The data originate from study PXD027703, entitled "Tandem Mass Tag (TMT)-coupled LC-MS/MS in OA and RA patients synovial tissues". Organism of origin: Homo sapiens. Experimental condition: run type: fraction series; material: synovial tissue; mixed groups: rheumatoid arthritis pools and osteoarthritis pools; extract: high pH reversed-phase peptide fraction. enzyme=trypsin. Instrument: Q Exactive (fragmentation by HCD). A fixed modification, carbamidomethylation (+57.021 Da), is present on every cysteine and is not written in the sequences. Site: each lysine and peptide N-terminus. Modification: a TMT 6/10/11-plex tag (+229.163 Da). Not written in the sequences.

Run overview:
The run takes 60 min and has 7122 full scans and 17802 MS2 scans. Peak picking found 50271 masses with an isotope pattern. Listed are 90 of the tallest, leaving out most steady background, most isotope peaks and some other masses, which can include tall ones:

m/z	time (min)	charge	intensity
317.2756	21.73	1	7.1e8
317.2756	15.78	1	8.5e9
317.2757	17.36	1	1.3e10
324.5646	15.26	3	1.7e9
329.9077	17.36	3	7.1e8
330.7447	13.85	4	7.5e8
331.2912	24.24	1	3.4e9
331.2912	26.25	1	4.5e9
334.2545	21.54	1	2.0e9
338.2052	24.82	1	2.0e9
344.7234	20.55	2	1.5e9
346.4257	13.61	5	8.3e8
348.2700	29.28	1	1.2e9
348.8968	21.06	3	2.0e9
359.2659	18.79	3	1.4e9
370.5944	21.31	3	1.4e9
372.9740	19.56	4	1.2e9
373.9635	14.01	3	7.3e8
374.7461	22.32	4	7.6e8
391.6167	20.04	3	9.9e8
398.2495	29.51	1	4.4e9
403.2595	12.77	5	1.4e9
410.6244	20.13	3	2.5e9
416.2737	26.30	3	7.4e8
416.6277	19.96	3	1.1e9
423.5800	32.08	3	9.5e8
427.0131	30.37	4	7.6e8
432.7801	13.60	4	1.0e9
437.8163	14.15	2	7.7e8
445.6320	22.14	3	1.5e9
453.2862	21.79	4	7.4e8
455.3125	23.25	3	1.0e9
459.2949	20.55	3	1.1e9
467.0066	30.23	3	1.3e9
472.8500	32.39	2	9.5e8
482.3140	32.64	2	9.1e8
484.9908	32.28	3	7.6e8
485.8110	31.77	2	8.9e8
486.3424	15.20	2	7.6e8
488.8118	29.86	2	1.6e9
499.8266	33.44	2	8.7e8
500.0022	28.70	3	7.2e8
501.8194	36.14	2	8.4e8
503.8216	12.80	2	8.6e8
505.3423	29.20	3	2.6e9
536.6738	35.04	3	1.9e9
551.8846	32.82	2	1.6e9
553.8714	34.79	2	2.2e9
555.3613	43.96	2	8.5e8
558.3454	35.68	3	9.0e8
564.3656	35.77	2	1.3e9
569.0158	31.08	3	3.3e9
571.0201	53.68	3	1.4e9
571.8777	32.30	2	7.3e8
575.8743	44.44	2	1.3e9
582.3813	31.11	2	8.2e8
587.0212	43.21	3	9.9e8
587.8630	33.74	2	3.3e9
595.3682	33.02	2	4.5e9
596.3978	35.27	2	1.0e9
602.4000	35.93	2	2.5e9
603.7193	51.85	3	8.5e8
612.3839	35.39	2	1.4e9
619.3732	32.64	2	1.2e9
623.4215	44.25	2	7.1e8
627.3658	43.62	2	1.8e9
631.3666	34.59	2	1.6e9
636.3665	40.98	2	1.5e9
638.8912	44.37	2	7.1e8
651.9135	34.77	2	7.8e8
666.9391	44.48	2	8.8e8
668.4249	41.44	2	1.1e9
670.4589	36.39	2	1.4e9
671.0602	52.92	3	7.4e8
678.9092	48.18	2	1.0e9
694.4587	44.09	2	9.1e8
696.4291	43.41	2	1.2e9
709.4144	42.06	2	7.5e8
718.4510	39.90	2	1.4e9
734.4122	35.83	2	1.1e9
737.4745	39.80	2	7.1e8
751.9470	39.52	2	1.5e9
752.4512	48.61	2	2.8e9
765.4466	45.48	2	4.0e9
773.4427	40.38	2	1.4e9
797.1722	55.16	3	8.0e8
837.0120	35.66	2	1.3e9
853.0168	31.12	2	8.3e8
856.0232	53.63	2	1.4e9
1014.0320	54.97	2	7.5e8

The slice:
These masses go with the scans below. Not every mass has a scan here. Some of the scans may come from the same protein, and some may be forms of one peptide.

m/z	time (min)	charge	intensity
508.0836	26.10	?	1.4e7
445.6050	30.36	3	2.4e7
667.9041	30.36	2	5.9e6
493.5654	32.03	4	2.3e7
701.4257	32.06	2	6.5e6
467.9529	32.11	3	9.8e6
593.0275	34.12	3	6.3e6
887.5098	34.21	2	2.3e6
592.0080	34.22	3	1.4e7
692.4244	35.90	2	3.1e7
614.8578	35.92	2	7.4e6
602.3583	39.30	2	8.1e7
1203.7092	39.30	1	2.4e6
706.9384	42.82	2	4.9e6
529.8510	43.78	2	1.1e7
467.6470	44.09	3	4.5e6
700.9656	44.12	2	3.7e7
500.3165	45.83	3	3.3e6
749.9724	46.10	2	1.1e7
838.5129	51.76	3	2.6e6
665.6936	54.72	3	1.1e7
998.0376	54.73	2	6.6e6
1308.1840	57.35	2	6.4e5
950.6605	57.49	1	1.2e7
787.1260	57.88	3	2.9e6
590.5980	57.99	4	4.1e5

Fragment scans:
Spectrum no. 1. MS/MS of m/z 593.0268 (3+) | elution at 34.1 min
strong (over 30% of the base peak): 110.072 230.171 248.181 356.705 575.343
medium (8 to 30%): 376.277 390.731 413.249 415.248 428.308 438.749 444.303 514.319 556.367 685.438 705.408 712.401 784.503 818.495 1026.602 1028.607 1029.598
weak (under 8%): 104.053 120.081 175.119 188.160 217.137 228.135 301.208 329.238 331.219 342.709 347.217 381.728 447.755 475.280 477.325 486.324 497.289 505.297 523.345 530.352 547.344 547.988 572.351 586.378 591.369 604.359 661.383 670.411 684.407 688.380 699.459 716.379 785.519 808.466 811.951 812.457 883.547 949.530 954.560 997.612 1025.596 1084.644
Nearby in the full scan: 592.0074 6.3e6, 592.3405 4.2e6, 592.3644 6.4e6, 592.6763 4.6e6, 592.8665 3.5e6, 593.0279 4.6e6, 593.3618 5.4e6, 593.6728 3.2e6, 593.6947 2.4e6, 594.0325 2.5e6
Annotation: H immonium = 110.072, y1 = 175.119, cleaved tag = 230.171, b1 = 329.238, b4++ = 347.217, b5-H2O++ = 381.728, b5++ = 390.731, b2 = 428.308, b6-H2O++ = 438.749, b6++ = 447.755, b7++ = 497.289, b3 = 556.367, y5 = 572.351, y6 = 685.438, y7 = 784.503, y9 = 997.612, y10 = 1084.644
Peptide call: VVQHSNVVINLIGR
Probability correct: 0.99
Likely co-fragmented peptide: TIMHLMINNTK [z=3] - y1 = 376.277, b2 = 444.303, y2 = 477.325, b3 = 575.343, y3 = 591.369, y4 = 705.408, b4 = 712.401, y5 = 818.495, y6 = 949.530

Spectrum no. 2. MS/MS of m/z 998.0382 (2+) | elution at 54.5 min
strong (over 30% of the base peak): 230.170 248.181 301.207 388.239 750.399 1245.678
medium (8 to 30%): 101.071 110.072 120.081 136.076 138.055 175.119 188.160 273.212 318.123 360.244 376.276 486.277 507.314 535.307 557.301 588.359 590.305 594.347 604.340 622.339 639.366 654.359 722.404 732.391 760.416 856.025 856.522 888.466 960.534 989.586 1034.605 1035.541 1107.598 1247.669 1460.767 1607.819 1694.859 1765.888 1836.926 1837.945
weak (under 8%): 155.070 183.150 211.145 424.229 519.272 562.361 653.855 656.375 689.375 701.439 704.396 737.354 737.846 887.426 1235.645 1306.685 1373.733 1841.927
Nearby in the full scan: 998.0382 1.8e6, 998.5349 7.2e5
Annotation: Q immonium = 101.071, F immonium = 120.081, y1 = 175.119, internal PL-CO = 183.150, internal PL = 211.145, cleaved tag = 230.170, a1 = 273.212, b1 = 301.207, y2-NH3 = 318.123, a2 = 360.244, b2 = 388.239, a3 = 507.314, y4 = 519.272, b3 = 535.307, y5 = 590.305, a4 = 594.347, b4 = 622.339, internal PLFQAV = 656.375, y6 = 689.375, a5 = 722.404, b5-H2O = 732.391, b5 = 750.399, y7 = 760.416, y8 = 888.466, b7 = 960.534, y9 = 1035.541, b8 = 1107.598, y11 = 1245.678, y12 = 1373.733, y13 = 1460.767, y14 = 1607.819, y15 = 1694.859
Peptide call: ASFSQPLFQAVAAICR
Probability correct: 0.99

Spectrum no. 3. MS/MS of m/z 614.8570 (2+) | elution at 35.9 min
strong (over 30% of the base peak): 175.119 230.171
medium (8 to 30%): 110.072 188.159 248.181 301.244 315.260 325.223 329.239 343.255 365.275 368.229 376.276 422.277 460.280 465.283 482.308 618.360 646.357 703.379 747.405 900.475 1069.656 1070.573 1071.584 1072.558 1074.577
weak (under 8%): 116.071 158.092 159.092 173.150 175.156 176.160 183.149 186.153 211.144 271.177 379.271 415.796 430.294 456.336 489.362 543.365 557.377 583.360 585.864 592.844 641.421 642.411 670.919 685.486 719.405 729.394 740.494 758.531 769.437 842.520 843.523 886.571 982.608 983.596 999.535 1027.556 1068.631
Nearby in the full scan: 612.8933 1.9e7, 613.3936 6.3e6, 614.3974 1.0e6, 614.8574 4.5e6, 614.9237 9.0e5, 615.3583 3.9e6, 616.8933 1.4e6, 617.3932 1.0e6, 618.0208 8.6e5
Annotation: y1-NH3 = 158.092, W immonium = 159.092, y1 = 175.119, cleaved tag = 230.171, y2-NH3 = 271.177, a1 = 301.244, b1 = 329.239, y3-NH3 = 368.229, b2 = 460.280, y4-NH3 = 465.283, y4 = 482.308, y5 = 583.360, a3 = 618.360, b3 = 646.357, b4-H2O = 729.394, b4 = 747.405, y6 = 769.437, y7 = 900.475
Peptide call: VMWTPPLR
Probability correct: 0.99

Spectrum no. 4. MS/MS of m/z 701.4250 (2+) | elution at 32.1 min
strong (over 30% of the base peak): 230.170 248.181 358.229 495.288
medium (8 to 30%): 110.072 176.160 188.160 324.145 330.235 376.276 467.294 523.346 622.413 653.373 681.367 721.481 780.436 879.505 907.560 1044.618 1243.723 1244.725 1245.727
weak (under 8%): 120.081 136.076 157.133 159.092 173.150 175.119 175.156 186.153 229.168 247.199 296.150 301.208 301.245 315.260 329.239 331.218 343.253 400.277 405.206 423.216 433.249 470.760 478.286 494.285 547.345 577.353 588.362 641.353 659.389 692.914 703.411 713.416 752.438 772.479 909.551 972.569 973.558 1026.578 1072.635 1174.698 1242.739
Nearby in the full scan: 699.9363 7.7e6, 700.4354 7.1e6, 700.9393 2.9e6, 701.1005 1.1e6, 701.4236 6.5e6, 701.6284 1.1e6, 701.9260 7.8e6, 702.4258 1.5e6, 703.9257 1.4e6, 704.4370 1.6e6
Annotation: H immonium = 110.072, F immonium = 120.081, W immonium = 159.092, cleaved tag = 230.170, internal HW-CO = 296.150, internal HW = 324.145, a1 = 330.235, b1 = 358.229, y1 = 376.276, internal HWV = 423.216, a2 = 467.294, b2 = 495.288, y2 = 523.346, y3 = 622.413, a3 = 653.373, b3 = 681.367, precursor-NH3++ = 692.914, y4 = 721.481, a4 = 752.438, b4 = 780.436, b5 = 879.505, y5 = 907.560, b6 = 1026.578, y6 = 1044.618
Peptide call: QHWVVFK
Probability correct: 0.99

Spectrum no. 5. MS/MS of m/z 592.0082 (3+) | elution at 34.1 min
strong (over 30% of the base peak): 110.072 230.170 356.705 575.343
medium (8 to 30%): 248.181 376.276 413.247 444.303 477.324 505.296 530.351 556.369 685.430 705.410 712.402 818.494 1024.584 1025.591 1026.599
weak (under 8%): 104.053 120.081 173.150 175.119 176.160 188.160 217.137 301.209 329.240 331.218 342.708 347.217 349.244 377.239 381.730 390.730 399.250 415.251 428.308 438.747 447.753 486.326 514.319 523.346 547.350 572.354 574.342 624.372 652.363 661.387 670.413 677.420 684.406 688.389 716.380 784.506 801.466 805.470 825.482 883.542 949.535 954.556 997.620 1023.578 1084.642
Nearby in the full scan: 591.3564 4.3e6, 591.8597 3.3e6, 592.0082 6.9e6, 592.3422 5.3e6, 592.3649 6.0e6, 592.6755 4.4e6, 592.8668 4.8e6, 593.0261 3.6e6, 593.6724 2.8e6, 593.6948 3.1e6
Annotation: M immonium = 104.053, H immonium = 110.072, cleaved tag = 230.170, b1 = 331.218, b4++ = 356.705, y1 = 376.276, b5++ = 413.247, b2 = 444.303, y2 = 477.324, a3 = 547.350, y3-NH3 = 574.342, b3 = 575.343, a4 = 684.406, y4-NH3 = 688.389, y4 = 705.410, b4 = 712.402, y5-NH3 = 801.466, y5 = 818.494, b5 = 825.482, y6 = 949.535
Peptide call: TIMHLMINNTK
Probability correct: 0.99

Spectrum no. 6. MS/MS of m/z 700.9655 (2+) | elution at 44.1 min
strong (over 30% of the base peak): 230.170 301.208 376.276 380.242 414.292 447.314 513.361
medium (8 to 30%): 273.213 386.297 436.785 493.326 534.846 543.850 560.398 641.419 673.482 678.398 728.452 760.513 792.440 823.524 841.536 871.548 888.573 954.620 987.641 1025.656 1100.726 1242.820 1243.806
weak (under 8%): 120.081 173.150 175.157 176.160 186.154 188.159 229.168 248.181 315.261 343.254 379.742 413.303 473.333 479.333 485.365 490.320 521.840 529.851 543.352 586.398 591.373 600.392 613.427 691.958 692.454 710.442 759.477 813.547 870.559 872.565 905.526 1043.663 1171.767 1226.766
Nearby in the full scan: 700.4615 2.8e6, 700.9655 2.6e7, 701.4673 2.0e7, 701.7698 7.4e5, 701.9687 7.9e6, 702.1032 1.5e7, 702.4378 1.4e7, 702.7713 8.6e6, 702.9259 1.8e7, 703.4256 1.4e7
Annotation: cleaved tag = 230.170, a1 = 273.213, b1 = 301.208, y1 = 376.276, a2 = 386.297, b2 = 414.292, y2 = 447.314, a3 = 485.365, b3 = 513.361, y3 = 560.398, a4 = 613.427, b4 = 641.419, y4 = 673.482, precursor-H2O++ = 691.958, precursor-NH3++ = 692.454, b5-H2O = 710.442, b5 = 728.452, y5 = 760.513, a6 = 813.547, b6-H2O = 823.524, b6 = 841.536, y6-H2O = 870.559, y6-NH3 = 871.548, y6 = 888.573, b7 = 954.620, y7 = 987.641, b8 = 1025.656, y8 = 1100.726
Peptide call: ALVQSLLAK
Probability correct: 0.99

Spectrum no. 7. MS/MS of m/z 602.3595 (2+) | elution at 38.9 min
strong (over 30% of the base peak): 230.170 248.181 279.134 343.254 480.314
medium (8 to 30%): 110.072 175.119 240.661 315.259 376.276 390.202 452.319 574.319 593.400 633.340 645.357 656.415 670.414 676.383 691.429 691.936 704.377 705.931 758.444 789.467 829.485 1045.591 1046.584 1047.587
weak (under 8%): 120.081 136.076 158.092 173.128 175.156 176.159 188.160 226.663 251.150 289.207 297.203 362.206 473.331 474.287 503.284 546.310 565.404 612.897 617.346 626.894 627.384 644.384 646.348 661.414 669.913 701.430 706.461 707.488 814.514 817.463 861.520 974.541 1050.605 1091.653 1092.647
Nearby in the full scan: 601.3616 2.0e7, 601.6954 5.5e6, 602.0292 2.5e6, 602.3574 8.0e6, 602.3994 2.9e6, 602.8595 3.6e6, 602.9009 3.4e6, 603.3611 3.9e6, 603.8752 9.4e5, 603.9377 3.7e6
Annotation: y1-NH3 = 158.092, y1 = 175.119, cleaved tag = 230.170, a1 = 362.206, b1 = 390.202, b2 = 503.284, b3 = 574.319, b4 = 645.357, y7 = 701.430, b5 = 758.444, y8 = 814.514, b6 = 829.485
Peptide call: CLAALASLR
Probability correct: 0.90

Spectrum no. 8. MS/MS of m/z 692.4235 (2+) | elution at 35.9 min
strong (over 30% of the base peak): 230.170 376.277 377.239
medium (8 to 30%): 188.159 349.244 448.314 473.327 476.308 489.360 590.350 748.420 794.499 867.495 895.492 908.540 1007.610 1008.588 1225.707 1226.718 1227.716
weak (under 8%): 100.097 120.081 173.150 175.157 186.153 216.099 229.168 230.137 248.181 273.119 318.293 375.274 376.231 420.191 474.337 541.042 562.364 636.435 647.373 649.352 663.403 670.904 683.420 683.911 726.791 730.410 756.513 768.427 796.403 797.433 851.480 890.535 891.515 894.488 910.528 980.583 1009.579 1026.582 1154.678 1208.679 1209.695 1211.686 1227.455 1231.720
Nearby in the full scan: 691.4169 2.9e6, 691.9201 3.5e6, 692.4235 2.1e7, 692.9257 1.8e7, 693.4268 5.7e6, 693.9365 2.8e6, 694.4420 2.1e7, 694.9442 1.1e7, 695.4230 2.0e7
Annotation: F immonium = 120.081, internal NT = 216.099, cleaved tag = 230.170, internal NTG = 273.119, a1 = 349.244, y1 = 376.277, b1 = 377.239, internal NTGF = 420.191, a2 = 448.314, b2 = 476.308, y2 = 489.360, b3 = 590.350, y3 = 636.435, precursor-H2O++ = 683.420, precursor-NH3++ = 683.911, b5-H2O = 730.410, b5 = 748.420, y5 = 794.499, a6 = 867.495, y6-H2O = 890.535, y6-NH3 = 891.515, b6 = 895.492, y6 = 908.540, y7 = 1007.610
Peptide call: FVNTGFIK
Probability correct: 0.98

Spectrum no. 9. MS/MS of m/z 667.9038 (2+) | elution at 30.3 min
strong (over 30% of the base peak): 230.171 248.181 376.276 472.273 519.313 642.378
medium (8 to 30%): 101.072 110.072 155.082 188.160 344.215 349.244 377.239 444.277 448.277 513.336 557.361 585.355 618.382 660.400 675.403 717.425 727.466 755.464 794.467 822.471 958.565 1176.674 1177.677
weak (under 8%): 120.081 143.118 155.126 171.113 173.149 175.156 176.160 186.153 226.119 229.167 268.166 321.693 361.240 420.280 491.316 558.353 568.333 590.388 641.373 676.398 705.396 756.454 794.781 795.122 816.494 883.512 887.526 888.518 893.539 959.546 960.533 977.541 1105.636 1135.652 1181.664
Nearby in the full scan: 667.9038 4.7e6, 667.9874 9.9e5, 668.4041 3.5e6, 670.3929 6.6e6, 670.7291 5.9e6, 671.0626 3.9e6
Annotation: H immonium = 110.072, F immonium = 120.081, cleaved tag = 230.171, a1 = 349.244, y1 = 376.276, b1 = 377.239, a2 = 420.280, b2 = 448.277, a3 = 491.316, y2 = 513.336, b3 = 519.313, a4 = 590.388, b4 = 618.382, y3 = 660.400, b5 = 675.403, y4 = 717.425, y5 = 816.494, b6 = 822.471, y6 = 887.526, y7 = 958.565
Peptide call: FAAVGFHK
Probability correct: 0.99

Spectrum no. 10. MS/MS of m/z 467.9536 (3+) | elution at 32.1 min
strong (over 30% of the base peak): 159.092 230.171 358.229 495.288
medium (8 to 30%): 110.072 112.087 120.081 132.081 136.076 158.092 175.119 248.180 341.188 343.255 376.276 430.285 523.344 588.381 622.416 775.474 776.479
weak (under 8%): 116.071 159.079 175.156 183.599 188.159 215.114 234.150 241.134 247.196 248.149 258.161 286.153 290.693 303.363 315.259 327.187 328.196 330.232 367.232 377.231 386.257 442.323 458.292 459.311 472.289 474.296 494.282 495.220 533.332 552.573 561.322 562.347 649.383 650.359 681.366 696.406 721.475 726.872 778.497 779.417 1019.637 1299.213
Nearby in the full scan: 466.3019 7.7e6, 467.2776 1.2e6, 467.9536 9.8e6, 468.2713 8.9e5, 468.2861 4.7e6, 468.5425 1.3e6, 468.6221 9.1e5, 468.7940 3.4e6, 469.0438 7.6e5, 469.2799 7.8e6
Same neutral mass as scan 4, in a different charge state and at about the same time. Recurring here: scan 4's b1, b2, b3, y1, y2, y3 and y4.
Annotation: H immonium = 110.072, F immonium = 120.081, W immonium = 159.092, cleaved tag = 230.171, b2++ = 248.149, a1 = 330.232, b3++ = 341.188, b1 = 358.229, y1 = 376.276, b2 = 495.288, y2 = 523.344, y3 = 622.416, b3 = 681.366, y4 = 721.475
Peptide call: QHWVVFK
Probability correct: 0.99

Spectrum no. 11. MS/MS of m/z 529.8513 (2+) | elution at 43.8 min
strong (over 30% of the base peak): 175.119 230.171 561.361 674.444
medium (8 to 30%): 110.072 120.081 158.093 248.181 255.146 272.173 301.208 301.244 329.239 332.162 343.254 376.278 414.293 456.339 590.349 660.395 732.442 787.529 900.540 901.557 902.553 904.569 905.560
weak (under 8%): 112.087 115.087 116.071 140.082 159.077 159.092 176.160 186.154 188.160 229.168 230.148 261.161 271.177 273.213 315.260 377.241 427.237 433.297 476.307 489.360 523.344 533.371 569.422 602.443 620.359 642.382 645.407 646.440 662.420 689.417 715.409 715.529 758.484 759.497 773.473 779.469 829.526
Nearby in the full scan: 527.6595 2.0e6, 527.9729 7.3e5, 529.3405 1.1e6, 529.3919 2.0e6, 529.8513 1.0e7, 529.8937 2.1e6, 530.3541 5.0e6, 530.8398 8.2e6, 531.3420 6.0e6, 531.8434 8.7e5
Annotation: R-NH3 immonium = 112.087, F immonium = 120.081, y1-NH3 = 158.093, y1 = 175.119, cleaved tag = 230.171, y2-NH3 = 255.146, y2 = 272.173, a1 = 273.213, b1 = 301.208, b2 = 414.293, a3 = 533.371, b3 = 561.361, y5 = 645.407, b4 = 674.444, b5 = 787.529
Peptide call: ALFLIPR
Probability correct: 0.80
Other candidates: ALLFIPR, 0.20

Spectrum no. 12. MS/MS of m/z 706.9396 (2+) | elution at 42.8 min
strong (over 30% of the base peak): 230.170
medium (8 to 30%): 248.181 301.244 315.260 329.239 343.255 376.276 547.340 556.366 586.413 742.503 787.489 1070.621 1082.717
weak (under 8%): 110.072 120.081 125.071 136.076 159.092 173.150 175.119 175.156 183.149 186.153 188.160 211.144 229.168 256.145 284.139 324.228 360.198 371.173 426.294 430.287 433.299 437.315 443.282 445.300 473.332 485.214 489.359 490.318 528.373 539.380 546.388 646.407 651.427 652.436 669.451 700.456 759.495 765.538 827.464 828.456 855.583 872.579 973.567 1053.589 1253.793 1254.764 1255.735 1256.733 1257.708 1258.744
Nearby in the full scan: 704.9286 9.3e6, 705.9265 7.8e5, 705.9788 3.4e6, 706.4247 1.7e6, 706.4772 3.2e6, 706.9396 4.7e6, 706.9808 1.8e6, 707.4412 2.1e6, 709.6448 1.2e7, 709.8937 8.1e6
Annotation: W immonium = 159.092, cleaved tag = 230.170, a1 = 315.260, b1 = 343.255, internal PWS = 371.173, y1 = 376.276, internal PWSN = 485.214, y2 = 489.359, y3 = 586.413, y4 = 700.456, y5 = 787.489, b5 = 827.464, y6 = 973.567, y7-NH3 = 1053.589, y7 = 1070.621
Peptide call: LPWSNPLK
Probability correct: 0.99

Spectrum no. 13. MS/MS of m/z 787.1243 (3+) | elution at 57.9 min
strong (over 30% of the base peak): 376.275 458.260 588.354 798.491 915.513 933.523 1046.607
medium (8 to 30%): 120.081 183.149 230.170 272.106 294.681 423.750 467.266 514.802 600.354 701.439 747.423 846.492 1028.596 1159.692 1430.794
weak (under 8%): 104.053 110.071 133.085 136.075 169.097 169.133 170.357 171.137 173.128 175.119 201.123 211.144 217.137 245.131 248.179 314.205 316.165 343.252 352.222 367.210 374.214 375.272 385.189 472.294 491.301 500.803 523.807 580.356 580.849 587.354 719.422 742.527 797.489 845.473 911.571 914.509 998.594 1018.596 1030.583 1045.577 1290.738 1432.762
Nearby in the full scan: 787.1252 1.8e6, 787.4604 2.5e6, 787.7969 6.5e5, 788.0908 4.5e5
Annotation: M immonium = 104.053, F immonium = 120.081, internal SI-CO = 173.128, internal IP-CO = 183.149, internal SI = 201.123, internal IP = 211.144, internal LM-CO = 217.137, cleaved tag = 230.170, internal LM = 245.131, y3++ = 294.681, internal SIL = 314.205, b1 = 343.252, y1 = 376.275, b2 = 472.294, y2 = 491.301, y3 = 588.354, b3 = 600.354, y4 = 701.439, b4 = 747.423, y5 = 798.491, b5 = 846.492, y6 = 911.571, b6-H2O = 915.513, b6 = 933.523, b7-H2O = 1028.596, b7 = 1046.607, b8 = 1159.692, b9 = 1290.738, b11-H2O = 1430.794
Peptide call: LEQFVSILMASIPLPDK
Probability correct: 0.90

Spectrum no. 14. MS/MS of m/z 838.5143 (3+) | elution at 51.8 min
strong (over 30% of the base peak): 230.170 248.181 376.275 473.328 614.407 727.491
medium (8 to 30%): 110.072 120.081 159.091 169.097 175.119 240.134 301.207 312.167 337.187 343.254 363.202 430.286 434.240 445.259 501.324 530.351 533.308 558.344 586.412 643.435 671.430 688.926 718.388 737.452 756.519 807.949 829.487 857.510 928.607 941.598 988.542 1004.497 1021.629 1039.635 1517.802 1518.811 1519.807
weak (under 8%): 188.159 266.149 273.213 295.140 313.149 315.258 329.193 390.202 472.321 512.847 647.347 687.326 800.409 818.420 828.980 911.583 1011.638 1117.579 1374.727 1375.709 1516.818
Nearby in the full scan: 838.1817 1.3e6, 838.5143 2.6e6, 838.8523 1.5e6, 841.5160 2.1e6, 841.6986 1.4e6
Annotation: y1 = 175.119, cleaved tag = 230.170, a1 = 315.258, b1 = 343.254, y3 = 430.286, y5 = 614.407, y6 = 671.430, y15++ = 857.510, y12 = 1374.727
Peptide call: LLAATVLLLTICSLEGALVRR via the M+2 peak
Probability correct: 0.60
Other candidates: LSGVLTVKAGDTIRLEAGVR, 0.15; something else, 0.25

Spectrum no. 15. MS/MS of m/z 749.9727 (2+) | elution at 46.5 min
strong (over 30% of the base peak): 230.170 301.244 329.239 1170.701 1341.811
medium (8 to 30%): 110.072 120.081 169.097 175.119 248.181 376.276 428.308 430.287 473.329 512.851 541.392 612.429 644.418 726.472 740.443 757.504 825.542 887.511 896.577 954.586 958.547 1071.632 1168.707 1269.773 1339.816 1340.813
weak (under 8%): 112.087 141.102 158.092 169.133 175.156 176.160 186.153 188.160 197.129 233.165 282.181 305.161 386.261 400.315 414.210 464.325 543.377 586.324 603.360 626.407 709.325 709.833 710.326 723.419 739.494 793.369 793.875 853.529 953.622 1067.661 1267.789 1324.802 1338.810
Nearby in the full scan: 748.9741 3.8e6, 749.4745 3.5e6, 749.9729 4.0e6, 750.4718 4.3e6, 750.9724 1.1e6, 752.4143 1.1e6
Annotation: R-NH3 immonium = 112.087, F immonium = 120.081, internal AP-CO = 141.102, y1-NH3 = 158.092, internal AP = 169.097, y1 = 175.119, cleaved tag = 230.170, internal PAL = 282.181, a1 = 301.244, y2-NH3 = 305.161, b1 = 329.239, a2 = 400.315, b2 = 428.308, b3 = 541.392, y5 = 603.360, b4 = 612.429, b6 = 726.472, b7 = 825.542, y9 = 887.511, b8 = 896.577, y10 = 958.547, y11 = 1071.632, y12 = 1170.701
Peptide call: VVLAGGVAPALFR
Probability correct: 0.99

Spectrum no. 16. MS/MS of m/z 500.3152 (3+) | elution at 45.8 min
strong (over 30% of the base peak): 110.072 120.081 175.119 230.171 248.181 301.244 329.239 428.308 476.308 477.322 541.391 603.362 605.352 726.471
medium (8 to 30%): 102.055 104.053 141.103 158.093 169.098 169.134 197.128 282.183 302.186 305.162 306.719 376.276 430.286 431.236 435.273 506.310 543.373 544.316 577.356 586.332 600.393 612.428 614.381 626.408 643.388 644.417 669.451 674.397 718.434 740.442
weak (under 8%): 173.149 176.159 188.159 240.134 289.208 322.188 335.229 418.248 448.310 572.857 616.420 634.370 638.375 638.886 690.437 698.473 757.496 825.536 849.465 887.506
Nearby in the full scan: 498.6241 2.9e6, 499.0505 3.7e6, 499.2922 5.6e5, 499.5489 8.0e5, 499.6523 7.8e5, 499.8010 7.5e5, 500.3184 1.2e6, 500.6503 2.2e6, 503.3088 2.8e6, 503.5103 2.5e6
Same neutral mass as scan 15, in a different charge state. Recurring here: scan 15's b2, b3, b4, b6, b7, y1, y5 and y9.
Annotation: F immonium = 120.081, internal AP-CO = 141.103, y1-NH3 = 158.093, internal AP = 169.098, y1 = 175.119, cleaved tag = 230.171, internal APA = 240.134, internal PAL = 282.183, a1 = 301.244, y5++ = 302.186, y2-NH3 = 305.162, y2 = 322.188, b1 = 329.239, y3-NH3 = 418.248, b2 = 428.308, y3 = 435.273, y4 = 506.310, b3 = 541.391, y5-NH3 = 586.332, y5 = 603.362, b4 = 612.428, b5 = 669.451, y6 = 674.397, a6 = 698.473, b6 = 726.471, b7 = 825.536, y9 = 887.506
Peptide call: VVLAGGVAPALFR
Probability correct: 0.99

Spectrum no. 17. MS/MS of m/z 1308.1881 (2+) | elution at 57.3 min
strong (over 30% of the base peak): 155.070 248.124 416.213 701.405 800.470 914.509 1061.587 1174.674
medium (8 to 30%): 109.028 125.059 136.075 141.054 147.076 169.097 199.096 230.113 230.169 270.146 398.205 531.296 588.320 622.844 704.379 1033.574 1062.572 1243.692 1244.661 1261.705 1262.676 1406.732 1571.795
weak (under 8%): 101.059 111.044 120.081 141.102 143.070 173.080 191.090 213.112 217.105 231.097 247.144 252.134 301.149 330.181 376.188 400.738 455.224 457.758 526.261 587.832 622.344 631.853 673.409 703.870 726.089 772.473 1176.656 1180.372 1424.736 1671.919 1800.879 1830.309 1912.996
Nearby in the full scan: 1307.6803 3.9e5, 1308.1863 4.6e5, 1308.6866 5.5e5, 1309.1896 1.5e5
Annotation: F immonium = 120.081, Y immonium = 136.075, internal PA-CO = 141.102, y1 = 147.076, internal PA = 169.097, y2-H2O = 230.113, cleaved tag = 230.169, y2-NH3 = 231.097, internal FV = 247.144, y2 = 248.124, internal PAT-H2O = 252.134, internal PAT = 270.146, y3-H2O = 301.149, internal FVE = 376.188, y4-H2O = 398.205, y4 = 416.213, y5-H2O = 526.261, b4 = 588.320, a5 = 673.409, b5 = 701.405, a6 = 772.473, b6 = 800.470, b7 = 914.509, b8 = 1061.587, b9 = 1174.674, b10-H2O = 1243.692, b10-NH3 = 1244.661, b10 = 1261.705, b11-H2O = 1406.732, b11 = 1424.736, b15 = 1912.996
Peptide call: AGTELVNFLSYFVELGTQPATQ via the M+1 peak
Probability correct: 0.99

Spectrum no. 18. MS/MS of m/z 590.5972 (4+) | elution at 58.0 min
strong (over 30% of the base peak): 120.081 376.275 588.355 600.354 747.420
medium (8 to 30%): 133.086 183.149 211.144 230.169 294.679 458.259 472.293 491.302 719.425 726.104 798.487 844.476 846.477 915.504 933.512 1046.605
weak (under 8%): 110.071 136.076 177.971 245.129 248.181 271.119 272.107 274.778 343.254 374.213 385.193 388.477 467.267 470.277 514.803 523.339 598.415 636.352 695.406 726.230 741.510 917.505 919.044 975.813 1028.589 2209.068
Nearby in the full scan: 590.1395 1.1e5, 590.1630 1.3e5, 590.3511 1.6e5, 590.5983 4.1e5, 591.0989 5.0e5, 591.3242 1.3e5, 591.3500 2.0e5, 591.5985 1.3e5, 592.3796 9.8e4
The same neutral mass as scan 13, in a different charge state and at about the same time. Recurring here: scan 13's b5, b6, b7, y1, y2, y3, y3++ and y5.
Annotation: F immonium = 120.081, internal IP-CO = 183.149, internal IP = 211.144, cleaved tag = 230.169, internal LM = 245.129, y3++ = 294.679, b1 = 343.254, y1 = 376.275, b2 = 472.293, y2 = 491.302, y3 = 588.355, b3 = 600.354, a4 = 719.425, b4 = 747.420, y5 = 798.487, b5 = 846.477, b6-H2O = 915.504, b6 = 933.512, b7-H2O = 1028.589, b7 = 1046.605
Peptide call: LEQFVSILMASIPLPDK
Probability correct: 0.99

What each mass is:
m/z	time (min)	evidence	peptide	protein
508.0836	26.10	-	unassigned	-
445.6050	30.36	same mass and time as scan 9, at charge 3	FAAVGFHK	HSD17B11
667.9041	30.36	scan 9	FAAVGFHK	HSD17B11
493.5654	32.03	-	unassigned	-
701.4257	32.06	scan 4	QHWVVFK	FERMT3
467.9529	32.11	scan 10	QHWVVFK	FERMT3
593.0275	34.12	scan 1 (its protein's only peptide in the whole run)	VVQHSNVVINLIGR	NDUFA9 (rests on one peptide)
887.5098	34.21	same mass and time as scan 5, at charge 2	TIMHLMINNTK	DNM2 (or a close relative)
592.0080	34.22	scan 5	TIMHLMINNTK	DNM2 (or a close relative)
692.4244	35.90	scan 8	FVNTGFIK	HSD17B11
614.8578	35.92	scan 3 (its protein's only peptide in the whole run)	VMWTPPLR	DPY19L1 (or a close relative) (rests on one peptide)
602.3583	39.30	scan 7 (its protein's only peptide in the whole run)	CLAALASLR	ILF3 (rests on one peptide)
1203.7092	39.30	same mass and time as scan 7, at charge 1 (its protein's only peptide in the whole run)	CLAALASLR	ILF3 (rests on one peptide)
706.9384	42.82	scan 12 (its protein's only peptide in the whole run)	LPWSNPLK	THUMPD3 (rests on one peptide)
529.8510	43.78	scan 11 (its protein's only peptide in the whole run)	ALFLIPR (uncertain)	TNIK (or a close relative), if the peptide is right (rests on one peptide)
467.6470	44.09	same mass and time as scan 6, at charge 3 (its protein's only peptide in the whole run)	ALVQSLLAK	ADPRS (rests on one peptide)
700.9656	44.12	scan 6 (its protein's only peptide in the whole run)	ALVQSLLAK	ADPRS (rests on one peptide)
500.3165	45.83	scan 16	VVLAGGVAPALFR	FERMT3
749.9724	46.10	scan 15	VVLAGGVAPALFR	FERMT3
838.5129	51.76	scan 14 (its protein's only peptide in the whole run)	LLAATVLLLTICSLEGALVRR via the M+2 peak (uncertain)	APOA2, if the peptide is right (rests on one peptide)
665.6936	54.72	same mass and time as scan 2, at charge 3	ASFSQPLFQAVAAICR	FERMT3
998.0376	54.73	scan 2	ASFSQPLFQAVAAICR	FERMT3
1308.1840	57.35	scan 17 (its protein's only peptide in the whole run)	AGTELVNFLSYFVELGTQPATQ via the M+1 peak	APOA2 (rests on one peptide)
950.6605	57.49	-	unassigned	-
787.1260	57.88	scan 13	LEQFVSILMASIPLPDK	PNP
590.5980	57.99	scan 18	LEQFVSILMASIPLPDK	PNP

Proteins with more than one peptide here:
- Scans 2, 4, 10, 15 and 16: 3 peptides of Fermitin family homolog 3 (FERMT3, Q86UX7). These scans cover residues 114-129, 167-179 and 375-381 of its 667 residues.
- Scans 8 and 9: 2 peptides of Estradiol 17-beta-dehydrogenase 11 (HSD17B11, Q8NBQ5). These scans cover residues 190-197 and 220-227 of its 300 residues.